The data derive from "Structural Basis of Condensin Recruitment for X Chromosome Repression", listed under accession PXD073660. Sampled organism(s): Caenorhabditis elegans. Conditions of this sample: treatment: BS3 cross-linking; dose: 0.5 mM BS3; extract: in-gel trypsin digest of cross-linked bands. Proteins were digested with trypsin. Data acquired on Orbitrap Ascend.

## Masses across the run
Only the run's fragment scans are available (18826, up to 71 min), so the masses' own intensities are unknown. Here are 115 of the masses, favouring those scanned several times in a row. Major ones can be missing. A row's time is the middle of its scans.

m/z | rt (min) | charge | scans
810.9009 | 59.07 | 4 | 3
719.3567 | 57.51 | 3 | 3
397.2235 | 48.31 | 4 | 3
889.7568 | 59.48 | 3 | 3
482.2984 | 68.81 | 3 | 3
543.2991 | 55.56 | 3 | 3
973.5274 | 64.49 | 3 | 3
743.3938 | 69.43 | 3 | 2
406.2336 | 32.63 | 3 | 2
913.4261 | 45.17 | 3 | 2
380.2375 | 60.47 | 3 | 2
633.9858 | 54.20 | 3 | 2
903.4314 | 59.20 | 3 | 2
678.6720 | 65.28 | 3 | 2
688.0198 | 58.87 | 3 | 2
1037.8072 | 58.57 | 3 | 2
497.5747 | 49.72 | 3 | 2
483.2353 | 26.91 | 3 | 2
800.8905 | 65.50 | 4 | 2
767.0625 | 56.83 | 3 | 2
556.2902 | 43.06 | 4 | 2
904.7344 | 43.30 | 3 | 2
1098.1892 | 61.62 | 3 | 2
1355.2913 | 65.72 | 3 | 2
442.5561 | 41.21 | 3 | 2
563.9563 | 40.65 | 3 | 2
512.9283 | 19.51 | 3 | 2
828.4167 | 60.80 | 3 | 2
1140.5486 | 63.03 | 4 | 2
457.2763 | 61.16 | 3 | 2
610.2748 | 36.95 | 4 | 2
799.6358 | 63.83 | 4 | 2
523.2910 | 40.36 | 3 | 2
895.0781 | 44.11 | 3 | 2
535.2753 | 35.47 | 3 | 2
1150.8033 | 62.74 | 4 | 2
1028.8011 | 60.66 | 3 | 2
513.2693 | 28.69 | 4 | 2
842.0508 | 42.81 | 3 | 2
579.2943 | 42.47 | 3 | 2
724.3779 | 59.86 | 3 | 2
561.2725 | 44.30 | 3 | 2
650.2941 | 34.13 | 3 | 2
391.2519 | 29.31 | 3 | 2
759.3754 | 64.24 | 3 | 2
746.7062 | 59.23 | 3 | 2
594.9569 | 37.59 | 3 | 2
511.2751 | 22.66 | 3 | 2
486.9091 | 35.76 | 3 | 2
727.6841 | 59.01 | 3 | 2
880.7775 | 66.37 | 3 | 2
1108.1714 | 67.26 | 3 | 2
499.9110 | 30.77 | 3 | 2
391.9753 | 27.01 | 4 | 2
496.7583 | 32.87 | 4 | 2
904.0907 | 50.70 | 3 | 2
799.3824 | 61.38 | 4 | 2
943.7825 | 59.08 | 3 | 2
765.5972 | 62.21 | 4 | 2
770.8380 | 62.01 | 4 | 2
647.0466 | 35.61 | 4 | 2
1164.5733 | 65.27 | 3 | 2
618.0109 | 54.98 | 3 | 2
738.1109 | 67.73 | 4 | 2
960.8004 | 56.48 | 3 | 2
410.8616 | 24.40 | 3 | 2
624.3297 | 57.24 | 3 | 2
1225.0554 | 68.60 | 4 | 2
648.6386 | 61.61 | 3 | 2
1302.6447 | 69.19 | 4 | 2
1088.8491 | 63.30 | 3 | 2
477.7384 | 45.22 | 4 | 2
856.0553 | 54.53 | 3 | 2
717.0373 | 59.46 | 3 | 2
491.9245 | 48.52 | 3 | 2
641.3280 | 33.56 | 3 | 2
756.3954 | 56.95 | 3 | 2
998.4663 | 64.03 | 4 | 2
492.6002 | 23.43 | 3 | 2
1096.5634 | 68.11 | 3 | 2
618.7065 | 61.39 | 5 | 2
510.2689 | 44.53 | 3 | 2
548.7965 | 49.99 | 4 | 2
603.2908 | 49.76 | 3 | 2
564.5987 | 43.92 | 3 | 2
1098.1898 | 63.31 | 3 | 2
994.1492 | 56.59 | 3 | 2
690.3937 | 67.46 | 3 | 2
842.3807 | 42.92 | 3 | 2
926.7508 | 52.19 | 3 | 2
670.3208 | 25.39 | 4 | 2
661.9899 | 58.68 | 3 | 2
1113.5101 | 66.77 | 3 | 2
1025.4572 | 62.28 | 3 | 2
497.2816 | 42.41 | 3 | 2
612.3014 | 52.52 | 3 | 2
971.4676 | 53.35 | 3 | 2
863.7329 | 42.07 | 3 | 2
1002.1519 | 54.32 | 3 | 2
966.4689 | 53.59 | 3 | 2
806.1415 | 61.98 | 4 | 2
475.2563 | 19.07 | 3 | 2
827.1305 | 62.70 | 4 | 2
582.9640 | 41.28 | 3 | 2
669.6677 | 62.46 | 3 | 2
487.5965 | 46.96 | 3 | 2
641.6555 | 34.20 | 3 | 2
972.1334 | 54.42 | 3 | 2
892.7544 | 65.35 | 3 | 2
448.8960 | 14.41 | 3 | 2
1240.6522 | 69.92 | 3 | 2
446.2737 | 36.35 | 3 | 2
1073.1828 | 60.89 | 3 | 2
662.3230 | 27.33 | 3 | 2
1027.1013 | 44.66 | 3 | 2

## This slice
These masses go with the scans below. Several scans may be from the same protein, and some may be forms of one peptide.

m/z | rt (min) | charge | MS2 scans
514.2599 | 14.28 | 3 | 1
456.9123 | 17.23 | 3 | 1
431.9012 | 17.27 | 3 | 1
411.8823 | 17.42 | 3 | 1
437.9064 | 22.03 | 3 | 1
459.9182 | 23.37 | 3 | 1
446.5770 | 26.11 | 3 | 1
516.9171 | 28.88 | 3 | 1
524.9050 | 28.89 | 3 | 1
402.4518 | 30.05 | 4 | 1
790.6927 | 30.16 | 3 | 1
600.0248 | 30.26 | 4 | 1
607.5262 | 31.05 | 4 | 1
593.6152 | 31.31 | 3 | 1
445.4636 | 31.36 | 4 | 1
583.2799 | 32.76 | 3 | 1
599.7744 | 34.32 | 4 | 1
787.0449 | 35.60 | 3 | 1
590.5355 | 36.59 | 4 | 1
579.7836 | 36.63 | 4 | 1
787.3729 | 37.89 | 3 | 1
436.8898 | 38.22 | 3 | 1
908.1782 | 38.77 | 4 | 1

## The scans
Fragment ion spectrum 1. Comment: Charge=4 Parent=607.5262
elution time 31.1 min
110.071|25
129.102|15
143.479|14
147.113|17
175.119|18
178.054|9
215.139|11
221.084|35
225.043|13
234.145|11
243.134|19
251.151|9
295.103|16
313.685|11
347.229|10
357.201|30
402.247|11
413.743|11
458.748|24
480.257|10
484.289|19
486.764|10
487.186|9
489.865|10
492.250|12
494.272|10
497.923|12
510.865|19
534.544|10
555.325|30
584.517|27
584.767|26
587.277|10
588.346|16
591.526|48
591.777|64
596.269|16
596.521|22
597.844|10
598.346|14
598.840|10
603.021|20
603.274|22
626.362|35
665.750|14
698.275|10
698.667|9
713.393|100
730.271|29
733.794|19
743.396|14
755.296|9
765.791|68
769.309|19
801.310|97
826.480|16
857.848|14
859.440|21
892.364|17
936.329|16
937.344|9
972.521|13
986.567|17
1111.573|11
Call: (cam)-M(ox)EESRDDQHEEAALSAAHLSK
Posterior probability: 0.40
Alternative assignments: M(ox)EESRD(cam)DQHEEAALSAAHLSK, probability 0.05; M(ox)EESRDD(cam)QHEEAALSAAHLSK, probability 0.05; M(ox)EE(cam)SRDDQHEEAALSAAHLSK, probability 0.05; something unlisted, probability 0.45
These differ only in where the modification sits.
From: Mitotic chromosome and X-chromosome-associated protein mix-1 (mix-1, Q09591), if the peptide is right
Ion assignments for the first candidate:
m/z 147.113: y1
m/z 234.145: y2
m/z 347.229: y3
m/z 484.289: y4
m/z 555.325: y5
m/z 626.362: y6
m/z 313.685: y6²⁺
m/z 713.393: y7
m/z 357.201: y7²⁺
m/z 826.480: y8
m/z 413.743: y8²⁺
m/z 497.923: y14³⁺
m/z 698.667: y19³⁺
m/z 936.329: b7
m/z 665.750: b10²⁺
m/z 730.271: b11²⁺
m/z 487.186: b11³⁺
m/z 765.791: b12²⁺
m/z 510.865: b12³⁺
m/z 801.310: b13²⁺
m/z 534.544: b13³⁺
m/z 857.848: b14²⁺
m/z 129.102: y1-H2O
m/z 892.364: b15-H2O²⁺
m/z 591.526: p-CH4SO⁴⁺
m/z 603.021: p-H2O⁴⁺
m/z 603.274: p-NH3⁴⁺
m/z 251.151: int HL
m/z 110.071: Imm-H
m/z 591.777: p-CH4SO⁴⁺ iso1

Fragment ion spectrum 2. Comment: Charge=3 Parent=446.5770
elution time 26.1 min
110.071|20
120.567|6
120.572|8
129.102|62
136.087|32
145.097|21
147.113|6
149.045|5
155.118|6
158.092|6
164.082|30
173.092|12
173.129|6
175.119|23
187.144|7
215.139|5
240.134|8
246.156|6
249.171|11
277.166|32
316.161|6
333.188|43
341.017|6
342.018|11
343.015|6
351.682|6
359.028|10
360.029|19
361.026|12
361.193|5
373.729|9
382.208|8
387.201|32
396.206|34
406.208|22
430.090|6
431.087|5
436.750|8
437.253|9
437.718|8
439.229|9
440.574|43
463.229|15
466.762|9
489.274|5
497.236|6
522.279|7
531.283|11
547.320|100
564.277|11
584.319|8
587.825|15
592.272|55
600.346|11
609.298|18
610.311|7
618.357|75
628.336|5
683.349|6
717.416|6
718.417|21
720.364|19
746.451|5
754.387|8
Call: (+26)-HLEGEKATLSAR
Posterior probability: 0.90
From: Mitotic chromosome and X-chromosome-associated protein mix-1 (mix-1, Q09591)
Ion assignments:
m/z 175.119: y1
m/z 246.156: y2
m/z 333.188: y3
m/z 547.320: y5
m/z 618.357: y6
m/z 746.451: y7
m/z 373.729: y7²⁺
m/z 466.762: y9²⁺
m/z 531.283: y10²⁺
m/z 587.825: y11²⁺
m/z 164.082: b1
m/z 277.166: b2
m/z 406.208: b3
m/z 463.229: b4
m/z 592.272: b5
m/z 720.364: b6
m/z 396.206: b7²⁺
m/z 158.092: y1-NH3
m/z 316.161: y3-NH3
m/z 600.346: y6-H2O
m/z 522.279: y10-H2O²⁺
m/z 351.682: b6-H2O²⁺
m/z 387.201: b7-H2O²⁺
m/z 136.087: a1
m/z 249.171: a2
m/z 564.277: a5
m/z 440.574: p-H2O³⁺
m/z 145.097: int AT-CO
m/z 173.092: int AT
m/z 187.144: int TL-CO
m/z 215.139: int TL
m/z 110.071: Imm-H

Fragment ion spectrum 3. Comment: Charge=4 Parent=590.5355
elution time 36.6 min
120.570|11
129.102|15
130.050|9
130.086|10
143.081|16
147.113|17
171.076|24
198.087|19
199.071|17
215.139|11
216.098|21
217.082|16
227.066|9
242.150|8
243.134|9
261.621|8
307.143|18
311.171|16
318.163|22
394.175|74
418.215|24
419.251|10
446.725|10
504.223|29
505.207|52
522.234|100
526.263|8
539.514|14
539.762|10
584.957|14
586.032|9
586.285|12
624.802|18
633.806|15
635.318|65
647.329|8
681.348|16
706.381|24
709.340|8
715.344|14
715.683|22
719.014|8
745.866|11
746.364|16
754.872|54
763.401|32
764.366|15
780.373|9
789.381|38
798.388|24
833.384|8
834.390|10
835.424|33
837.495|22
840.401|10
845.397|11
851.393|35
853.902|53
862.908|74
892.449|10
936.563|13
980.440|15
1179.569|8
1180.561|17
Call: (cam)-GTIANDKGEHVSIESEIQSC(cam)K
Posterior probability: 0.70
Alternative assignments: something unlisted, probability 0.30
From: Mitotic chromosome and X-chromosome-associated protein mix-1 (mix-1, Q09591), if the peptide is right
Ion assignments:
m/z 147.113: y1
m/z 307.143: y2
m/z 394.175: y3
m/z 522.234: y4
m/z 261.621: y4²⁺
m/z 635.318: y5
m/z 318.163: y5²⁺
m/z 764.366: y6
m/z 851.393: y7
m/z 980.440: y8
m/z 1180.561: y10
m/z 715.344: y19³⁺
m/z 216.098: b2
m/z 1179.569: b11
m/z 633.806: b12²⁺
m/z 754.872: b14²⁺
m/z 798.388: b15²⁺
m/z 862.908: b16²⁺
m/z 129.102: y1-H2O
m/z 130.086: y1-NH3
m/z 504.223: y4-H2O
m/z 505.207: y4-NH3
m/z 833.384: y7-H2O
m/z 198.087: b2-H2O
m/z 311.171: b3-H2O
m/z 624.802: b12-H2O²⁺
m/z 681.348: b13-H2O²⁺
m/z 745.866: b14-H2O²⁺
m/z 789.381: b15-H2O²⁺
m/z 853.902: b16-H2O²⁺
m/z 586.032: p-H2O⁴⁺
m/z 199.071: int ES-H2O
m/z 215.139: int TI
m/z 217.082: int ES
m/z 242.150: int IQ
m/z 243.134: int IE
m/z 586.285: p-H2O⁴⁺ iso1
m/z 715.683: y19³⁺ iso1
m/z 746.364: b14-H2O²⁺ iso1

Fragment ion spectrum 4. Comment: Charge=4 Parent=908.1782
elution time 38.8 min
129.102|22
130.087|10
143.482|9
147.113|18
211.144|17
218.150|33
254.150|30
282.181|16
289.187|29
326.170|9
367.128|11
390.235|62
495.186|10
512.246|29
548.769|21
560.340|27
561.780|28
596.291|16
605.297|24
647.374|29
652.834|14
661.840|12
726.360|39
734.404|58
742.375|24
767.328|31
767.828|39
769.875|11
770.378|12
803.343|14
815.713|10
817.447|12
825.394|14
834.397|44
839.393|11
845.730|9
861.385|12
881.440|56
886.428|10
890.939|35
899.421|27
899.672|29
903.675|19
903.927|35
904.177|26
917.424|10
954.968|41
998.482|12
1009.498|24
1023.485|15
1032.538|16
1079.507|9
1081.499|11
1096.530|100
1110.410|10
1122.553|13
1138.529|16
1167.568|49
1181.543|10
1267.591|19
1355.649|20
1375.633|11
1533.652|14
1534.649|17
Call: GTIANDKGEHVSIESEIQSC(triox)KSTASQM(ox)SSGITAAK
Posterior probability: 0.85
Alternative assignments: something unlisted, probability 0.15
From: Mitotic chromosome and X-chromosome-associated protein mix-1 (mix-1, Q09591)
Ion assignments:
m/z 147.113: y1
m/z 218.150: y2
m/z 289.187: y3
m/z 390.235: y4
m/z 560.340: y6
m/z 647.374: y7
m/z 734.404: y8
m/z 881.440: y9
m/z 1009.498: y10
m/z 1096.530: y11
m/z 548.769: y11²⁺
m/z 1167.568: y12
m/z 1355.649: y14
m/z 742.375: y15²⁺
m/z 861.385: y17²⁺
m/z 886.428: b9
m/z 1023.485: b10
m/z 512.246: b10²⁺
m/z 1122.553: b11
m/z 561.780: b11²⁺
m/z 605.297: b12²⁺
m/z 661.840: b13²⁺
m/z 726.360: b14²⁺
m/z 769.875: b15²⁺
m/z 834.397: b16²⁺
m/z 890.939: b17²⁺
m/z 954.968: b18²⁺
m/z 998.482: b19²⁺
m/z 1181.543: b22²⁺
m/z 1267.591: b24²⁺
m/z 129.102: y1-H2O
m/z 130.087: y1-NH3
m/z 817.447: y9-CH4SO
m/z 1032.538: y11-CH4SO
m/z 1079.507: y11-NH3
m/z 254.150: b3-H2O
m/z 596.291: b12-H2O²⁺
m/z 652.834: b13-H2O²⁺
m/z 825.394: b16-H2O²⁺
m/z 903.675: p-H2O⁴⁺
m/z 903.927: p-NH3⁴⁺
m/z 367.128: int SC(triox)K
m/z 495.186: int QSC(triox)K
m/z 770.378: b15²⁺ iso1
m/z 904.177: p-NH3⁴⁺ iso1

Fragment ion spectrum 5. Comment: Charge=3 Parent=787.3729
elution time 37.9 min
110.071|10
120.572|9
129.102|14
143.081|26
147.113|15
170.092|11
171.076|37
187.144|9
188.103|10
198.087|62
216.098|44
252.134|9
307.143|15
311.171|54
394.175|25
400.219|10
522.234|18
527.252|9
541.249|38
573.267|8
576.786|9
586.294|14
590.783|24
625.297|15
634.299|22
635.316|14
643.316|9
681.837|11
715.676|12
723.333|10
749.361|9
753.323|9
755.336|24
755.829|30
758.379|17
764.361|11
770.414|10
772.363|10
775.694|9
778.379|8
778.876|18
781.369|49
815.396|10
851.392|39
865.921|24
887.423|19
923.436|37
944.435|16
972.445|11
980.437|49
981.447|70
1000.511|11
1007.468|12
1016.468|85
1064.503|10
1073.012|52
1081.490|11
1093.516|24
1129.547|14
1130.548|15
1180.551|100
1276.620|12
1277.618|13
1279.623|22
Call: no peptide assigned

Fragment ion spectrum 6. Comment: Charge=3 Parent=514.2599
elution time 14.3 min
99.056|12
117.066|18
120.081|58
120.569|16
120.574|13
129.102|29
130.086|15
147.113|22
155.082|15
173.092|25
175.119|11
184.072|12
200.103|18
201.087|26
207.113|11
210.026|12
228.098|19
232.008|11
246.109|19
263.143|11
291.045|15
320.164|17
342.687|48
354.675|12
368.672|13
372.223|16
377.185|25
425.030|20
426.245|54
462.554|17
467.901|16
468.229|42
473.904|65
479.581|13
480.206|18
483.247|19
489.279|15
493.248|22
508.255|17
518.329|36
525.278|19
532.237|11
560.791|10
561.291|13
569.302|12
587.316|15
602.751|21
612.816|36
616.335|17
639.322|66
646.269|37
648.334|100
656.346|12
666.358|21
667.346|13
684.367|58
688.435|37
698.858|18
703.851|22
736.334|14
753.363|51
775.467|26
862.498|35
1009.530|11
Call: (cam)-STASQM(ox)SSGITAAKK
Posterior probability: 0.80
Alternative assignments: something unlisted, probability 0.20
From: Mitotic chromosome and X-chromosome-associated protein mix-1 (mix-1, Q09591), if the peptide is right
Ion assignments:
m/z 147.113: y1
m/z 518.329: y5
m/z 688.435: y7
m/z 775.467: y8
m/z 862.498: y9
m/z 1009.530: y10
m/z 569.302: y11²⁺
m/z 612.816: y12²⁺
m/z 648.334: y13²⁺
m/z 698.858: y14²⁺
m/z 246.109: b2
m/z 532.237: b5
m/z 129.102: y1-H2O
m/z 130.086: y1-NH3
m/z 560.791: y11-NH3²⁺
m/z 616.335: y13-CH4SO²⁺
m/z 228.098: b2-H2O
m/z 117.066: a1
m/z 508.255: p-H2O³⁺
m/z 372.223: int TAAK
m/z 561.291: y11-NH3²⁺ iso1

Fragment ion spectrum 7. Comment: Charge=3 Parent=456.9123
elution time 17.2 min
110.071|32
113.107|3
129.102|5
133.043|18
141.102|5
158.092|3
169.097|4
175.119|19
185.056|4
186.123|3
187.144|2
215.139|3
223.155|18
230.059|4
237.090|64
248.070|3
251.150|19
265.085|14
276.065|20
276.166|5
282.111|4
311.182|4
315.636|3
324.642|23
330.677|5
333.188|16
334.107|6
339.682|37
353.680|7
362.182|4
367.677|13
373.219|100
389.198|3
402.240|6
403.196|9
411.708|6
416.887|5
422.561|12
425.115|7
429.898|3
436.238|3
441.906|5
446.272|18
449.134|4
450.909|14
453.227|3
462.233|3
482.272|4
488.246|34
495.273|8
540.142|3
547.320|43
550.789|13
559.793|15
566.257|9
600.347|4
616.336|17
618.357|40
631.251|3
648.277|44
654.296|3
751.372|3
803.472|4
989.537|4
Against scan 2, this peptide measures about 31.01 Da heavier. Shared peaks include that scan's y1, y3, y5 and y6. Moved by the same mass, divided by the ion's charge: that scan's b6 to 751.372, b7²⁺ to 411.708.
Call: HLEGEK(cam)ATLSAR
Posterior probability: 0.90
From: Mitotic chromosome and X-chromosome-associated protein mix-1 (mix-1, Q09591)
Ion assignments:
m/z 175.119: y1
m/z 333.188: y3
m/z 446.272: y4
m/z 547.320: y5
m/z 618.357: y6
m/z 803.472: y7
m/z 402.240: y7²⁺
m/z 989.537: y9
m/z 495.273: y9²⁺
m/z 559.793: y10²⁺
m/z 616.336: y11²⁺
m/z 251.150: b2
m/z 566.257: b5
m/z 751.372: b6
m/z 411.708: b7²⁺
m/z 462.233: b8²⁺
m/z 158.092: y1-NH3
m/z 600.347: y6-H2O
m/z 550.789: y10-H2O²⁺
m/z 362.182: b3-H2O
m/z 367.677: b6-NH3²⁺
m/z 403.196: b7-NH3²⁺
m/z 453.227: b8-H2O²⁺
m/z 223.155: a2
m/z 450.909: p-H2O³⁺
m/z 187.144: int TL-CO
m/z 215.139: int TL
m/z 110.071: Imm-H

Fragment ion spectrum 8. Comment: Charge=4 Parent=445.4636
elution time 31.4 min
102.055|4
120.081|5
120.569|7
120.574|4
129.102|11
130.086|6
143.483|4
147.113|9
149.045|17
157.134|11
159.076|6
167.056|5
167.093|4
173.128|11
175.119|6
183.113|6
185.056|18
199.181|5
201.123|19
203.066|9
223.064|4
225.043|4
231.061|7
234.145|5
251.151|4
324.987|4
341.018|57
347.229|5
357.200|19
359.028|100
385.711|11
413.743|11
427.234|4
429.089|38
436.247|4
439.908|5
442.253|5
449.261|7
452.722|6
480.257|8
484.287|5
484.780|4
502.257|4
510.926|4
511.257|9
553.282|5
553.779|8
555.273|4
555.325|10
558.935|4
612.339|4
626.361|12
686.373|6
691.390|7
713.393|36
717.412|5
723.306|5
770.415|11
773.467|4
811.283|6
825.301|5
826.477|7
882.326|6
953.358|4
Call: DDQH(cam)EEAALSAAHLSK
Posterior probability: 0.35
Alternative assignments: DDQHE(cam)EAALSAAHLSK, probability 0.15; DDQHEE(cam)AALSAAHLSK, probability 0.15; something unlisted, probability 0.35
These differ only in where the modification sits.
From: Mitotic chromosome and X-chromosome-associated protein mix-1 (mix-1, Q09591), if the peptide is right
Ion assignments for the first candidate:
m/z 147.113: y1
m/z 234.145: y2
m/z 347.229: y3
m/z 484.287: y4
m/z 555.325: y5
m/z 626.361: y6
m/z 713.393: y7
m/z 357.200: y7²⁺
m/z 826.477: y8
m/z 413.743: y8²⁺
m/z 449.261: y9²⁺
m/z 484.780: y10²⁺
m/z 555.273: y15³⁺
m/z 231.061: b2
m/z 811.283: b6
m/z 882.326: b7
m/z 953.358: b8
m/z 129.102: y1-H2O
m/z 130.086: y1-NH3
m/z 203.066: a2
m/z 102.055: Imm-E

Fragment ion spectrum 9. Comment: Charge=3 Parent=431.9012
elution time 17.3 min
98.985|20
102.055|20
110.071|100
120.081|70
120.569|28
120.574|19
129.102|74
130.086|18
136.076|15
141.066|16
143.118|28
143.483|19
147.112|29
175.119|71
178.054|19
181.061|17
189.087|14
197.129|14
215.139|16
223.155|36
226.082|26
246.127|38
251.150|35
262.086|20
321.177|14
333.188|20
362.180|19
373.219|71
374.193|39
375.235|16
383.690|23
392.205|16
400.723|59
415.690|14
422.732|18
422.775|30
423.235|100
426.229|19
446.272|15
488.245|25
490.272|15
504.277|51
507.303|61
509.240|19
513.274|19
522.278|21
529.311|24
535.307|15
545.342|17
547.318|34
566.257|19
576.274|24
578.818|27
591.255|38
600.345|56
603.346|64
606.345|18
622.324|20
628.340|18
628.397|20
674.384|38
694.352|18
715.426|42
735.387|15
Against scan 7, the neutral mass is about 75.03 Da lighter. The peaks in common include scan 7's b2, b5, y1, y3 and y4. Moved by the same mass, divided by the ion's charge: that scan's y10²⁺ to 522.278, y11²⁺ to 578.818.
Call: HLEGEKAT(-h2o)LSAR
Posterior probability: 0.80
Alternative assignments: something unlisted, probability 0.20
From: Mitotic chromosome and X-chromosome-associated protein mix-1 (mix-1, Q09591), if the peptide is right
Ion assignments:
m/z 175.119: y1
m/z 333.188: y3
m/z 446.272: y4
m/z 529.311: y5
m/z 600.345: y6
m/z 522.278: y10²⁺
m/z 578.818: y11²⁺
m/z 251.150: b2
m/z 566.257: b5
m/z 694.352: b6
m/z 513.274: y10-H2O²⁺
m/z 362.180: b3-H2O
m/z 374.193: b7-H2O²⁺
m/z 223.155: a2
m/z 426.229: p-NH3³⁺
m/z 102.055: Imm-E
m/z 110.071: Imm-H

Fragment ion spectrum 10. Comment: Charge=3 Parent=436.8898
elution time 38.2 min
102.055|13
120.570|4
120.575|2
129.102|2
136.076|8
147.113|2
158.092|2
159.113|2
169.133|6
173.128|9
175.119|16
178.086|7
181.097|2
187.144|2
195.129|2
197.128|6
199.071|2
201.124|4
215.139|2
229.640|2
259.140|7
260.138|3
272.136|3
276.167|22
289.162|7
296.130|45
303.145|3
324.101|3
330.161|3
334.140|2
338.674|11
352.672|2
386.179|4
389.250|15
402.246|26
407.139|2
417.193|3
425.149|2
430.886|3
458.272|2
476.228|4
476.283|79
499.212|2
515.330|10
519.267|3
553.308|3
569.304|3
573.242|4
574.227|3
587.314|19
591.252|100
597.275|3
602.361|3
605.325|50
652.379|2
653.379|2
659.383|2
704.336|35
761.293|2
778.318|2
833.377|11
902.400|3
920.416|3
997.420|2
Call: (ac)-YRNDLESLTR
Posterior probability: 0.85
Alternative assignments: something unlisted, probability 0.15
From: Mitotic chromosome and X-chromosome-associated protein mix-1 (mix-1, Q09591)
Ion assignments:
m/z 175.119: y1
m/z 276.167: y2
m/z 389.250: y3
m/z 195.129: y3²⁺
m/z 476.283: y4
m/z 605.325: y5
m/z 476.228: b3
m/z 591.252: b4
m/z 296.130: b4²⁺
m/z 704.336: b5
m/z 352.672: b5²⁺
m/z 833.377: b6
m/z 417.193: b6²⁺
m/z 920.416: b7
m/z 158.092: y1-NH3
m/z 259.140: y2-NH3
m/z 458.272: y4-H2O
m/z 229.640: y4-H2O²⁺
m/z 587.314: y5-H2O
m/z 573.242: b4-H2O
m/z 574.227: b4-NH3
m/z 902.400: b7-H2O
m/z 178.086: a1
m/z 430.886: p-H2O³⁺
m/z 173.128: int SL-CO
m/z 187.144: int LT-CO
m/z 197.128: int LT-H2O
m/z 201.124: int SL
m/z 215.139: int LT
m/z 386.179: int RND
m/z 102.055: Imm-E
m/z 136.076: Imm-Y

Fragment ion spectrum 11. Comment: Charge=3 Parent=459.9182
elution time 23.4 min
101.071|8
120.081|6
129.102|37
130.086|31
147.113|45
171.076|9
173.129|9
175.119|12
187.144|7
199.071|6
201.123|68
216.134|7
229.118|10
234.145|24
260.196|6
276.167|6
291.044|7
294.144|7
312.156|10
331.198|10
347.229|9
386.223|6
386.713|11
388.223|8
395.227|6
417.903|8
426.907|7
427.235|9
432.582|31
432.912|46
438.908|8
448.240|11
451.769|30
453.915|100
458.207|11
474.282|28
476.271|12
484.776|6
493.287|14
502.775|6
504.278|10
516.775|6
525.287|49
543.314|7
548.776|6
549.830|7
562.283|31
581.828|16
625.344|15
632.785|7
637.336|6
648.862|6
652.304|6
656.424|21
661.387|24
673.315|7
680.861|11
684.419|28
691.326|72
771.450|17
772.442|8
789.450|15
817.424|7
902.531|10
Call: QSIM(ox)LQK(cam)ETVK
Posterior probability: 0.90
From: Mitotic chromosome and X-chromosome-associated protein mix-1 (mix-1, Q09591)
Ion assignments:
m/z 147.113: y1
m/z 347.229: y3
m/z 476.271: y4
m/z 661.387: y5
m/z 331.198: y5²⁺
m/z 789.450: y6
m/z 395.227: y6²⁺
m/z 902.531: y7
m/z 451.769: y7²⁺
m/z 525.287: y8²⁺
m/z 581.828: y9²⁺
m/z 388.223: y9³⁺
m/z 625.344: y10²⁺
m/z 129.102: y1-H2O
m/z 130.086: y1-NH3
m/z 386.223: y6-H2O²⁺
m/z 386.713: y6-NH3²⁺
m/z 493.287: y8-CH4SO²⁺
m/z 516.775: y8-NH3²⁺
m/z 549.830: y9-CH4SO²⁺
m/z 199.071: b2-NH3
m/z 312.156: b3-NH3
m/z 458.207: b4-H2O
m/z 101.071: a1
m/z 453.915: p-H2O³⁺
m/z 173.129: int SI-CO
m/z 201.123: int SI

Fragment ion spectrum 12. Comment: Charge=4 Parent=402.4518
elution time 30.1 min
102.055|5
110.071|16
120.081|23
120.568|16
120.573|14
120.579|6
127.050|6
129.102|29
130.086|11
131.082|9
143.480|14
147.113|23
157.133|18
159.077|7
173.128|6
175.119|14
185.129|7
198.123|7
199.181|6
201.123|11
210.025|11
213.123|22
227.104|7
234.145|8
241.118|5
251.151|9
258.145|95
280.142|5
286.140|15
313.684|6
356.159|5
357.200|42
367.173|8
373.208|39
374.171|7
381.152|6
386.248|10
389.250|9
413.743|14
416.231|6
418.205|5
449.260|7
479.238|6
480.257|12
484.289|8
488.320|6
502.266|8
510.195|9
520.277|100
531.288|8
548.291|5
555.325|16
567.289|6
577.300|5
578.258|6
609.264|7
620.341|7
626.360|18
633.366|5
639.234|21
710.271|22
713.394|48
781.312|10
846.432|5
Call: DQHEEAALSAAHLSK
Posterior probability: 0.99
From: Mitotic chromosome and X-chromosome-associated protein mix-1 (mix-1, Q09591)
Ion assignments:
m/z 147.113: y1
m/z 234.145: y2
m/z 484.289: y4
m/z 555.325: y5
m/z 626.360: y6
m/z 313.684: y6²⁺
m/z 713.394: y7
m/z 357.200: y7²⁺
m/z 413.743: y8²⁺
m/z 449.260: y9²⁺
m/z 381.152: b3
m/z 510.195: b4
m/z 639.234: b5
m/z 710.271: b6
m/z 781.312: b7
m/z 129.102: y1-H2O
m/z 130.086: y1-NH3
m/z 280.142: int AAH
m/z 367.173: int SAAH
m/z 102.055: Imm-E
m/z 110.071: Imm-H

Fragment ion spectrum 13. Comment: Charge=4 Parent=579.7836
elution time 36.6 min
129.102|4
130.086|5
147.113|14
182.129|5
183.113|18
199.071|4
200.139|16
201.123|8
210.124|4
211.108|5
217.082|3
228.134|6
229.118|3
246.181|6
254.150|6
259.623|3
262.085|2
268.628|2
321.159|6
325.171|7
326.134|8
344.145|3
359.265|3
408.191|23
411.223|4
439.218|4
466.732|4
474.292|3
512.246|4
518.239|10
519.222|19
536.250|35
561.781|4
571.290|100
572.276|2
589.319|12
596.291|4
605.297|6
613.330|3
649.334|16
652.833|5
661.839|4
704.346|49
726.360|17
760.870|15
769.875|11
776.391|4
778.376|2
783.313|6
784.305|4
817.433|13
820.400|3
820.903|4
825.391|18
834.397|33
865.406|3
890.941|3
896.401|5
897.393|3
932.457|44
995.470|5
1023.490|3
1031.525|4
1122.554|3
Compared with scan 4, this peptide measures about 1313.58 Da lighter. Shared peaks include that scan's b11²⁺, b12²⁺, b13²⁺, b14²⁺, b15²⁺, b16²⁺, b17²⁺ and y1.
Call: GTIANDKGEHVSIESEIQSC(pam)K
Posterior probability: 0.90
From: Mitotic chromosome and X-chromosome-associated protein mix-1 (mix-1, Q09591)
Ion assignments:
m/z 147.113: y1
m/z 321.159: y2
m/z 408.191: y3
m/z 536.250: y4
m/z 268.628: y4²⁺
m/z 649.334: y5
m/z 325.171: y5²⁺
m/z 778.376: y6
m/z 865.406: y7
m/z 1023.490: b10
m/z 512.246: b10²⁺
m/z 1122.554: b11
m/z 561.781: b11²⁺
m/z 605.297: b12²⁺
m/z 661.839: b13²⁺
m/z 726.360: b14²⁺
m/z 769.875: b15²⁺
m/z 834.397: b16²⁺
m/z 890.941: b17²⁺
m/z 129.102: y1-H2O
m/z 130.086: y1-NH3
m/z 518.239: y4-H2O
m/z 519.222: y4-NH3
m/z 259.623: y4-H2O²⁺
m/z 254.150: b3-H2O
m/z 596.291: b12-H2O²⁺
m/z 652.833: b13-H2O²⁺
m/z 760.870: b15-H2O²⁺
m/z 825.391: b16-H2O²⁺
m/z 183.113: int SI-H2O
m/z 199.071: int ES-H2O
m/z 201.123: int SI
m/z 217.082: int ES
m/z 262.085: int SC(pam)

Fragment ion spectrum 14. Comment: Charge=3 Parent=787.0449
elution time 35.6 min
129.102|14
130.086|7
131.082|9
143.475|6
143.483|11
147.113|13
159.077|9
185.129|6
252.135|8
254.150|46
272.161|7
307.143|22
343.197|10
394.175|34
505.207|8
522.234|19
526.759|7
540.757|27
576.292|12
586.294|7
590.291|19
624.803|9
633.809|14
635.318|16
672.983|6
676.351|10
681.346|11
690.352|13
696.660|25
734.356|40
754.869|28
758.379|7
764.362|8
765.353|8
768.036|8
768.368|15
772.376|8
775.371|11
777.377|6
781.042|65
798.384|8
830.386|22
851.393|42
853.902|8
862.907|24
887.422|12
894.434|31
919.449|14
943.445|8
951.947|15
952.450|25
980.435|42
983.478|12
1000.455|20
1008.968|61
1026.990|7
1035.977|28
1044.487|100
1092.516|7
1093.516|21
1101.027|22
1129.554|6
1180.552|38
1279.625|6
Call: GTIANDKGE(cam)HVSIESEIQSC(cam)K
Posterior probability: 0.50
Alternative assignments: GTIANDKGEH(cam)VSIESEIQSC(cam)K, probability 0.10; GTIANDK(cam)GEHVSIESEIQSC(cam)K, probability 0.10; something unlisted, probability 0.30
These differ only in where the modification sits.
From: Mitotic chromosome and X-chromosome-associated protein mix-1 (mix-1, Q09591), if the peptide is right
Ion assignments for the first candidate:
m/z 147.113: y1
m/z 307.143: y2
m/z 394.175: y3
m/z 522.234: y4
m/z 635.318: y5
m/z 764.362: y6
m/z 851.393: y7
m/z 980.435: y8
m/z 1093.516: y9
m/z 1180.552: y10
m/z 1279.625: y11
m/z 830.386: y14²⁺
m/z 894.434: y15²⁺
m/z 951.947: y16²⁺
m/z 1008.968: y17²⁺
m/z 1044.487: y18²⁺
m/z 696.660: y18³⁺
m/z 1101.027: y19²⁺
m/z 734.356: y19³⁺
m/z 768.036: y20³⁺
m/z 159.077: b2
m/z 272.161: b3
m/z 343.197: b4
m/z 943.445: b9
m/z 540.757: b10²⁺
m/z 590.291: b11²⁺
m/z 633.809: b12²⁺
m/z 690.352: b13²⁺
m/z 754.869: b14²⁺
m/z 798.384: b15²⁺
m/z 862.907: b16²⁺
m/z 919.449: b17²⁺
m/z 983.478: b18²⁺
m/z 1026.990: b19²⁺
m/z 129.102: y1-H2O
m/z 130.086: y1-NH3
m/z 505.207: y4-NH3
m/z 1000.455: y17-NH3²⁺
m/z 1035.977: y18-NH3²⁺
m/z 1092.516: y19-NH3²⁺
m/z 254.150: b3-H2O
m/z 624.803: b12-H2O²⁺
m/z 681.346: b13-H2O²⁺
m/z 853.902: b16-H2O²⁺
m/z 131.082: a2
m/z 781.042: p-H2O³⁺
m/z 185.129: int IA
m/z 768.368: y20³⁺ iso1
m/z 952.450: y16²⁺ iso1

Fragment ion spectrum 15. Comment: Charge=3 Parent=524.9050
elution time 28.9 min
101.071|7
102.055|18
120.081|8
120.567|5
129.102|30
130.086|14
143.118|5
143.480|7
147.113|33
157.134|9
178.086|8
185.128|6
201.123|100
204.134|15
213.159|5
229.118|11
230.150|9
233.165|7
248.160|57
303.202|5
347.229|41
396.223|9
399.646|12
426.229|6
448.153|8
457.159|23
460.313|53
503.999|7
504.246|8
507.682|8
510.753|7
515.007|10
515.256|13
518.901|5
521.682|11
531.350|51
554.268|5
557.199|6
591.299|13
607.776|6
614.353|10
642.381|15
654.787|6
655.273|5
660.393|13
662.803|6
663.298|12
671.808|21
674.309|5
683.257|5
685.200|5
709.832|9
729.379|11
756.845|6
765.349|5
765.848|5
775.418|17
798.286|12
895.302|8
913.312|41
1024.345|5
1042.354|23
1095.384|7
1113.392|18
Call: DIQSQSDDEALVTK and an aluminium ion in place of three protons (+23.958 Da), position not fixed by the fragments
Posterior probability: 0.90
From: Mitotic chromosome and X-chromosome-associated protein mix-1 (mix-1, Q09591)
Ion assignments:
m/z 147.113: y1
m/z 248.160: y2
m/z 347.229: y3
m/z 460.313: y4
m/z 531.350: y5
m/z 660.393: y6
m/z 775.418: y7
m/z 683.257: b6
m/z 798.286: b7
m/z 913.312: b8
m/z 1042.354: b9
m/z 1113.392: b10
m/z 129.102: y1-H2O
m/z 130.086: y1-NH3
m/z 230.150: y2-H2O
m/z 642.381: y6-H2O
m/z 895.302: b8-H2O
m/z 1024.345: b9-H2O
m/z 1095.384: b10-H2O
m/z 518.901: p-H2O³⁺
m/z 157.134: int AL-CO
m/z 185.128: int AL
m/z 201.123: int VT
m/z 213.159: int LV
m/z 101.071: Imm-Q
m/z 102.055: Imm-E

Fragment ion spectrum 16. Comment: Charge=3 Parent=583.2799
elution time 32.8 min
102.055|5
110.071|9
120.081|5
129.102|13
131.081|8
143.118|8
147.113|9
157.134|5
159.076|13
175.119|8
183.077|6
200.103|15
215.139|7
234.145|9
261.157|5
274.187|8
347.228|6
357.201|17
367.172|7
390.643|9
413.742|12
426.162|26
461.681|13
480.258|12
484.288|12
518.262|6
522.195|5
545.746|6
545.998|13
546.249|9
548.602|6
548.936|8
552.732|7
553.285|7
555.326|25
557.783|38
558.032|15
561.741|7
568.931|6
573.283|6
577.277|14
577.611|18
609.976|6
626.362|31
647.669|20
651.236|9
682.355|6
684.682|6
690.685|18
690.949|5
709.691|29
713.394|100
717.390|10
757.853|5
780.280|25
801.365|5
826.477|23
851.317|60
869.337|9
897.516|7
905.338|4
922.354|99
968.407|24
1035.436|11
Relative to scan 12, the neutral mass is about 141.04 Da heavier. Shared peaks include scan 12's y1, y2, y4, y5, y6, y7, y7²⁺ and y8²⁺. Shifted by that mass: that scan's b3 to 522.195 (b4 here), b4 to 651.236 (b5 here), b5 to 780.280 (b6 here), b6 to 851.317 (b7 here), b7 to 922.354 (b8 here).
Call: (+26)-DDQHEEAALSAAHLSK
Posterior probability: 0.70
Alternative assignments: something unlisted, probability 0.30
From: Mitotic chromosome and X-chromosome-associated protein mix-1 (mix-1, Q09591), if the peptide is right
Ion assignments:
m/z 147.113: y1
m/z 234.145: y2
m/z 347.228: y3
m/z 484.288: y4
m/z 555.326: y5
m/z 626.362: y6
m/z 713.394: y7
m/z 357.201: y7²⁺
m/z 826.477: y8
m/z 413.742: y8²⁺
m/z 897.516: y9
m/z 682.355: y13²⁺
m/z 522.195: b4
m/z 651.236: b5
m/z 780.280: b6
m/z 390.643: b6²⁺
m/z 851.317: b7
m/z 426.162: b7²⁺
m/z 922.354: b8
m/z 461.681: b8²⁺
m/z 1035.436: b9
m/z 561.741: b10²⁺
m/z 757.853: b14²⁺
m/z 801.365: b15²⁺
m/z 129.102: y1-H2O
m/z 552.732: b10-H2O²⁺
m/z 577.277: p-H2O³⁺
m/z 131.081: int SA-CO
m/z 159.076: int SA
m/z 367.172: int SAAH
m/z 102.055: Imm-E
m/z 110.071: Imm-H
m/z 577.611: p-H2O³⁺ iso1

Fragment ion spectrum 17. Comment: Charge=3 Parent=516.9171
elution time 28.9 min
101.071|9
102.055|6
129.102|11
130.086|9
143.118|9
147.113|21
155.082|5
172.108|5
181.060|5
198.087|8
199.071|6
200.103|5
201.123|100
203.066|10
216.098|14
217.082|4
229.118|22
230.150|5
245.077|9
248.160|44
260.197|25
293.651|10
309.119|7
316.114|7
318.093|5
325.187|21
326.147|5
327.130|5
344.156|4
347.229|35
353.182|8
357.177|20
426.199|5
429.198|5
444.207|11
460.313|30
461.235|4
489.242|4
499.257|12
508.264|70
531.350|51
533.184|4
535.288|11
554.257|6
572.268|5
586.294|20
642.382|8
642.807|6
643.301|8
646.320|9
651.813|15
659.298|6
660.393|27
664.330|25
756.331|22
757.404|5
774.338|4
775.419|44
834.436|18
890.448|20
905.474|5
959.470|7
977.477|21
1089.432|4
Compared with scan 15, this peptide measures about 23.96 Da lighter. The peaks in common include that scan's y1, y2, y3, y4, y5, y6 and y7. Moved by the same mass: that scan's b6 to 659.298, b10 to 1089.432.
Call: DIQSQSDDEALVTK
Posterior probability: 0.99
From: Mitotic chromosome and X-chromosome-associated protein mix-1 (mix-1, Q09591)
Ion assignments:
m/z 147.113: y1
m/z 248.160: y2
m/z 347.229: y3
m/z 460.313: y4
m/z 531.350: y5
m/z 660.393: y6
m/z 775.419: y7
m/z 890.448: y8
m/z 977.477: y9
m/z 489.242: y9²⁺
m/z 229.118: b2
m/z 357.177: b3
m/z 444.207: b4
m/z 572.268: b5
m/z 659.298: b6
m/z 1089.432: b10
m/z 129.102: y1-H2O
m/z 130.086: y1-NH3
m/z 230.150: y2-H2O
m/z 642.382: y6-H2O
m/z 757.404: y7-H2O
m/z 959.470: y9-H2O
m/z 651.813: y12-H2O²⁺
m/z 426.199: b4-H2O
m/z 554.257: b5-H2O
m/z 201.123: a2
m/z 198.087: int QS-H2O
m/z 203.066: int SD
m/z 216.098: int QS
m/z 217.082: int DE-CO
m/z 245.077: int DE
m/z 316.114: int DEA
m/z 318.093: int SDD
m/z 326.147: int QSQ-H2O
m/z 344.156: int QSQ
m/z 429.198: int DEAL
m/z 101.071: Imm-Q
m/z 102.055: Imm-E

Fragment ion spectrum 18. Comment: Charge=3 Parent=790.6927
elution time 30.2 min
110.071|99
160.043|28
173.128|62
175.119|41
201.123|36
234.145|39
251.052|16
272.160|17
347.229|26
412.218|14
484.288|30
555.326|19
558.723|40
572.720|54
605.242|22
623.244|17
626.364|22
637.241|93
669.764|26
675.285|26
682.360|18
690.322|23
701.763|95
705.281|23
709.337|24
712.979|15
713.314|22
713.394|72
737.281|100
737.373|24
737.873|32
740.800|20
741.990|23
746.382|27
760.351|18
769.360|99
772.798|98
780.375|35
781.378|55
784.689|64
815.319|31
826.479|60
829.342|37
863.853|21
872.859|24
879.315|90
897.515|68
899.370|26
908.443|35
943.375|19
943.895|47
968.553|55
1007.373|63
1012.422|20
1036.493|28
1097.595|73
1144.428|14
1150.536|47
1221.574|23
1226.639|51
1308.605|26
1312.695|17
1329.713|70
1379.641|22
Compared with scan 12, the neutral mass is about 763.28 Da heavier. The peaks in common include that scan's y2, y4, y5, y6 and y7. Moved by the same mass: that scan's b3 to 1144.428 (b9 here).
Call: M(ox)EESRDDQHEEAALSAAHLSK
Posterior probability: 0.99
From: Mitotic chromosome and X-chromosome-associated protein mix-1 (mix-1, Q09591)
Ion assignments:
m/z 234.145: y2
m/z 347.229: y3
m/z 484.288: y4
m/z 555.326: y5
m/z 626.364: y6
m/z 713.394: y7
m/z 826.479: y8
m/z 897.515: y9
m/z 968.553: y10
m/z 1097.595: y11
m/z 1226.639: y12
m/z 746.382: y14²⁺
m/z 879.315: b7
m/z 1007.373: b8
m/z 1144.428: b9
m/z 572.720: b9²⁺
m/z 637.241: b10²⁺
m/z 701.763: b11²⁺
m/z 737.281: b12²⁺
m/z 772.798: b13²⁺
m/z 829.342: b14²⁺
m/z 872.859: b15²⁺
m/z 943.895: b17²⁺
m/z 1012.422: b18²⁺
m/z 737.373: y14-H2O²⁺
m/z 737.873: y14-NH3²⁺
m/z 815.319: b7-CH4SO
m/z 943.375: b8-CH4SO
m/z 863.853: b15-H2O²⁺
m/z 899.370: b16-H2O²⁺
m/z 769.360: p-CH4SO³⁺
m/z 784.689: p-H2O³⁺
m/z 173.128: int LS-CO
m/z 201.123: int LS
m/z 272.160: int ALS
m/z 110.071: Imm-H

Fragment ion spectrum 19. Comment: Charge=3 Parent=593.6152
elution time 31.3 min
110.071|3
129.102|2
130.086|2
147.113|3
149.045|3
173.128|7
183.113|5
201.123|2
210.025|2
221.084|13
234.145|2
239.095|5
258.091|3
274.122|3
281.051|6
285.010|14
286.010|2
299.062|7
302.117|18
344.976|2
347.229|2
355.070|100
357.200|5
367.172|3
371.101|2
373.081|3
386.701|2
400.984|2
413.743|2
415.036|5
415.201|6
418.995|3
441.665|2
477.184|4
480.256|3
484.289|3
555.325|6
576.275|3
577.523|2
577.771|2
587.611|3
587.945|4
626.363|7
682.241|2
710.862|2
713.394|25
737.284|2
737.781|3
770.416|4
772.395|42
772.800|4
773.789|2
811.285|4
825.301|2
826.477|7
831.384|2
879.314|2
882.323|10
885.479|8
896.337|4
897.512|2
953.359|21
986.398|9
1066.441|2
Call: DDQH(cam)EEAALSAAHLSK
Posterior probability: 0.50
Alternative assignments: DDQHE(cam)EAALSAAHLSK, probability 0.20; something unlisted, probability 0.30
These differ only in where the modification sits.
From: Mitotic chromosome and X-chromosome-associated protein mix-1 (mix-1, Q09591), if the peptide is right
Ion assignments for the first candidate:
m/z 147.113: y1
m/z 234.145: y2
m/z 347.229: y3
m/z 484.289: y4
m/z 555.325: y5
m/z 626.363: y6
m/z 713.394: y7
m/z 357.200: y7²⁺
m/z 826.477: y8
m/z 413.743: y8²⁺
m/z 897.512: y9
m/z 710.862: y13²⁺
m/z 682.241: b5
m/z 811.285: b6
m/z 882.323: b7
m/z 441.665: b7²⁺
m/z 953.359: b8
m/z 477.184: b8²⁺
m/z 1066.441: b9
m/z 129.102: y1-H2O
m/z 130.086: y1-NH3
m/z 587.611: p-H2O³⁺
m/z 587.945: p-NH3³⁺
m/z 367.172: int SAAH
m/z 110.071: Imm-H

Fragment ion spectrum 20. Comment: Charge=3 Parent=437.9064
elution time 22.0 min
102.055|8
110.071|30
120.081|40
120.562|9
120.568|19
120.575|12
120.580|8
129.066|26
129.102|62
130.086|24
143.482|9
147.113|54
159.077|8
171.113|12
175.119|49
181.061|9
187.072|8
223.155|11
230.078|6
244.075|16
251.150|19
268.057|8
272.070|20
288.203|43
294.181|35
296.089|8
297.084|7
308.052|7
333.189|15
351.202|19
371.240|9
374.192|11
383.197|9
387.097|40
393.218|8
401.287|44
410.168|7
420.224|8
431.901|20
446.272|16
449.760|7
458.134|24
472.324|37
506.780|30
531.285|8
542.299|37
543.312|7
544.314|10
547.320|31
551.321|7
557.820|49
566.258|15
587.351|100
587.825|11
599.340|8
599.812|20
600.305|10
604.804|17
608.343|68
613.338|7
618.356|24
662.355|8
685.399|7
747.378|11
Relative to scan 7, the neutral mass is about 57.02 Da lighter. The peaks in common include scan 7's b2, b5, y1, y3, y4, y5 and y6. Shifted by that mass, divided by the ion's charge: scan 7's b7²⁺ to 383.197, y10²⁺ to 531.285, y11²⁺ to 587.825.
Call: HLEGEKATLSAR
Posterior probability: 0.99
From: Mitotic chromosome and X-chromosome-associated protein mix-1 (mix-1, Q09591)
Ion assignments:
m/z 175.119: y1
m/z 333.189: y3
m/z 446.272: y4
m/z 547.320: y5
m/z 618.356: y6
m/z 531.285: y10²⁺
m/z 587.825: y11²⁺
m/z 251.150: b2
m/z 566.258: b5
m/z 383.197: b7²⁺
m/z 747.378: b7-H2O
m/z 374.192: b7-H2O²⁺
m/z 223.155: a2
m/z 431.901: p-H2O³⁺
m/z 102.055: Imm-E
m/z 110.071: Imm-H

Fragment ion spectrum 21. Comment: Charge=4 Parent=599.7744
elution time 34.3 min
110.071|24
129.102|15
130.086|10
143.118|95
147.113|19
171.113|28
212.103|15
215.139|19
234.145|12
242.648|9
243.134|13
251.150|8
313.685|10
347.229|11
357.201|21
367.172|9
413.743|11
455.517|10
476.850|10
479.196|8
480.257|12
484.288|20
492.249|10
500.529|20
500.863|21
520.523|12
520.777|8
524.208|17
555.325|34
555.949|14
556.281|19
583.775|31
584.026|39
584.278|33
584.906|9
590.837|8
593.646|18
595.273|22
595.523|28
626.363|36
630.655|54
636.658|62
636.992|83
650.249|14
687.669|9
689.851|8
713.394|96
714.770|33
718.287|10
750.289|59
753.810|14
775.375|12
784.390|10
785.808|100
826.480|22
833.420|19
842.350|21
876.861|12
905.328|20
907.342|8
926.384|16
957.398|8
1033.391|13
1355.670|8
Relative to scan 18, this peptide measures about 26.01 Da heavier. Shared peaks include scan 18's y2, y3, y4, y5, y6, y7 and y8. Shifted by that mass, divided by the ion's charge: scan 18's b7 to 905.328, b8 to 1033.391, b10²⁺ to 650.249, b11²⁺ to 714.770, b12²⁺ to 750.289.
Call: (ac)-MEESRDDQHEEAALSAAHLSK
Posterior probability: 0.85
Alternative assignments: something unlisted, probability 0.15
From: Mitotic chromosome and X-chromosome-associated protein mix-1 (mix-1, Q09591)
Ion assignments:
m/z 147.113: y1
m/z 234.145: y2
m/z 347.229: y3
m/z 484.288: y4
m/z 242.648: y4²⁺
m/z 555.325: y5
m/z 626.363: y6
m/z 313.685: y6²⁺
m/z 713.394: y7
m/z 357.201: y7²⁺
m/z 826.480: y8
m/z 413.743: y8²⁺
m/z 905.328: b7
m/z 1033.391: b8
m/z 650.249: b10²⁺
m/z 714.770: b11²⁺
m/z 476.850: b11³⁺
m/z 750.289: b12²⁺
m/z 500.529: b12³⁺
m/z 785.808: b13²⁺
m/z 524.208: b13³⁺
m/z 842.350: b14²⁺
m/z 129.102: y1-H2O
m/z 130.086: y1-NH3
m/z 876.861: b15-H2O²⁺
m/z 595.273: p-H2O⁴⁺
m/z 595.523: p-NH3⁴⁺
m/z 251.150: int HL
m/z 367.172: int SAAH
m/z 110.071: Imm-H
m/z 500.863: b12³⁺ iso1

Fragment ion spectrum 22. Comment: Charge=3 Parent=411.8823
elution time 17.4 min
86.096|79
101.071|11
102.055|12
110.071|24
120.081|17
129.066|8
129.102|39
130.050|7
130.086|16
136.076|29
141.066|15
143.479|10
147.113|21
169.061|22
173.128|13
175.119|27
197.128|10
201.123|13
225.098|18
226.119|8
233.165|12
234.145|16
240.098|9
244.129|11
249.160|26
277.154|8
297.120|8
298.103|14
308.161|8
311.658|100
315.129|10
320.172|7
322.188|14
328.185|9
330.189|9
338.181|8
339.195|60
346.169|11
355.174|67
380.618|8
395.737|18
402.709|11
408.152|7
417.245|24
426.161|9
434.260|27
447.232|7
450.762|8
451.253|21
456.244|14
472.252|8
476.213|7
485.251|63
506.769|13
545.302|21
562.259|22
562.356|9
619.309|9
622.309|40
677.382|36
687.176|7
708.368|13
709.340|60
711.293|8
Call: EGEQIN(deam)KSLSK
Posterior probability: 0.99
From: Mitotic chromosome and X-chromosome-associated protein mix-1 (mix-1, Q09591)
Ion assignments:
m/z 147.113: y1
m/z 234.145: y2
m/z 434.260: y4
m/z 562.356: y5
m/z 677.382: y6
m/z 339.195: y6²⁺
m/z 395.737: y7²⁺
m/z 129.102: y1-H2O
m/z 130.086: y1-NH3
m/z 330.189: y6-H2O²⁺
m/z 450.762: y8-H2O²⁺
m/z 451.253: y8-NH3²⁺
m/z 169.061: b2-H2O
m/z 298.103: b3-H2O
m/z 426.161: b4-H2O
m/z 102.055: a1
m/z 297.120: int GEQ-H2O
m/z 315.129: int GEQ
m/z 86.096: Imm-L/I
m/z 101.071: Imm-Q

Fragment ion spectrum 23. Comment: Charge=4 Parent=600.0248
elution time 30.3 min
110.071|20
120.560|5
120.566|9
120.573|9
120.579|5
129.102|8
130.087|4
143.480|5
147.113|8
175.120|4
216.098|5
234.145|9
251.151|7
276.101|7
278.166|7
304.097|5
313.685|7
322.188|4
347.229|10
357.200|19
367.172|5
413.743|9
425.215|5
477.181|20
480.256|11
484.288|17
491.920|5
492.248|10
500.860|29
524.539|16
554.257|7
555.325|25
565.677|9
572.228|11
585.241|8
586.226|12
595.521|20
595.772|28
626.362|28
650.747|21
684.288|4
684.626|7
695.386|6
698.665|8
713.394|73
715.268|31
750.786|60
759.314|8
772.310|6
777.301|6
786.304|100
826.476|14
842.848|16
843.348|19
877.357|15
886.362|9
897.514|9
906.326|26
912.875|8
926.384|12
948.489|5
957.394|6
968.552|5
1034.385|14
Compared with scan 21, this peptide measures about 1.00 Da heavier. The peaks in common include that scan's y4, y5, y6, y6²⁺, y7, y7²⁺, y8 and y8²⁺. Shifted by that mass, divided by the ion's charge: that scan's b7 to 906.326, b8 to 1034.385, b10²⁺ to 650.747, b11²⁺ to 715.268, b11³⁺ to 477.181.
Call: (carb)-MEESRDDQHEEAALSAAHLSK
Posterior probability: 0.85
Alternative assignments: something unlisted, probability 0.15
From: Mitotic chromosome and X-chromosome-associated protein mix-1 (mix-1, Q09591)
Ion assignments:
m/z 147.113: y1
m/z 234.145: y2
m/z 347.229: y3
m/z 484.288: y4
m/z 555.325: y5
m/z 278.166: y5²⁺
m/z 626.362: y6
m/z 313.685: y6²⁺
m/z 713.394: y7
m/z 357.200: y7²⁺
m/z 826.476: y8
m/z 413.743: y8²⁺
m/z 897.514: y9
m/z 968.552: y10
m/z 698.665: y19³⁺
m/z 304.097: b2
m/z 906.326: b7
m/z 1034.385: b8
m/z 586.226: b9²⁺
m/z 650.747: b10²⁺
m/z 715.268: b11²⁺
m/z 477.181: b11³⁺
m/z 750.786: b12²⁺
m/z 500.860: b12³⁺
m/z 786.304: b13²⁺
m/z 524.539: b13³⁺
m/z 842.848: b14²⁺
m/z 886.362: b15²⁺
m/z 957.394: b17²⁺
m/z 684.288: b18³⁺
m/z 129.102: y1-H2O
m/z 130.087: y1-NH3
m/z 695.386: y7-H2O
m/z 777.301: b13-H2O²⁺
m/z 877.357: b15-H2O²⁺
m/z 912.875: b16-H2O²⁺
m/z 276.101: a2
m/z 595.521: p-H2O⁴⁺
m/z 595.772: p-NH3⁴⁺
m/z 251.151: int HL
m/z 322.188: int AHL
m/z 367.172: int SAAH
m/z 110.071: Imm-H
m/z 684.626: b18³⁺ iso1
m/z 843.348: b14²⁺ iso1

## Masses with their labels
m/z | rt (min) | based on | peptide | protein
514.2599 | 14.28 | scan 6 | (cam)-STASQM(ox)SSGITAAKK (uncertain) | mix-1, if the peptide is right
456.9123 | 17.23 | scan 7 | HLEGEK(cam)ATLSAR | mix-1
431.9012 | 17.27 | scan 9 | HLEGEKAT(-h2o)LSAR (uncertain) | mix-1, if the peptide is right
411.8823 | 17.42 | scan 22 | EGEQIN(deam)KSLSK | mix-1
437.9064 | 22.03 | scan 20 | HLEGEKATLSAR | mix-1
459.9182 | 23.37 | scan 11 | QSIM(ox)LQK(cam)ETVK | mix-1
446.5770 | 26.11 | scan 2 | (+26)-HLEGEKATLSAR | mix-1
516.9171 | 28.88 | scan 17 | DIQSQSDDEALVTK | mix-1
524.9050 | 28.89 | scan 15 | DIQSQSDDEALVTK with an aluminium ion in place of three protons (+23.958 Da); the site is not settled | mix-1
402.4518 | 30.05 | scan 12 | DQHEEAALSAAHLSK | mix-1
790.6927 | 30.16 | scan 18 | M(ox)EESRDDQHEEAALSAAHLSK | mix-1
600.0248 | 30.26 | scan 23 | (carb)-MEESRDDQHEEAALSAAHLSK | mix-1
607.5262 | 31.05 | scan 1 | (cam)-M(ox)EESRDDQHEEAALSAAHLSK (only a guess) | mix-1, if the peptide is right
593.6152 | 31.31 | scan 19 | DDQH(cam)EEAALSAAHLSK (only a guess) | mix-1, if the peptide is right
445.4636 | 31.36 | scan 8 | DDQH(cam)EEAALSAAHLSK (only a guess) | mix-1, if the peptide is right
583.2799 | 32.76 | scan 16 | (+26)-DDQHEEAALSAAHLSK (uncertain) | mix-1, if the peptide is right
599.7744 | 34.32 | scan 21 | (ac)-MEESRDDQHEEAALSAAHLSK | mix-1
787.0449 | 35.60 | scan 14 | GTIANDKGE(cam)HVSIESEIQSC(cam)K (uncertain) | mix-1, if the peptide is right
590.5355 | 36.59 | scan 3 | (cam)-GTIANDKGEHVSIESEIQSC(cam)K (uncertain) | mix-1, if the peptide is right
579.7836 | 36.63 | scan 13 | GTIANDKGEHVSIESEIQSC(pam)K | mix-1
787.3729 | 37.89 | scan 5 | unlabelled | -
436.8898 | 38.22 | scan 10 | (ac)-YRNDLESLTR | mix-1
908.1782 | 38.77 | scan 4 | GTIANDKGEHVSIESEIQSC(triox)KSTASQM(ox)SSGITAAK | mix-1

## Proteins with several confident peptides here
- Scans 2, 4, 7, 10, 11, 12, 13, 15, 17, 18, 20, 21, 22 and 23: 9 peptides of Mitotic chromosome and X-chromosome-associated protein mix-1 (mix-1, Q09591). These scans cover residues 285-316, 329-339, 361-419 and 431-442 of its 1244 residues. Scans 1, 3, 6, 8, 9, 14, 16 and 19 may belong here too.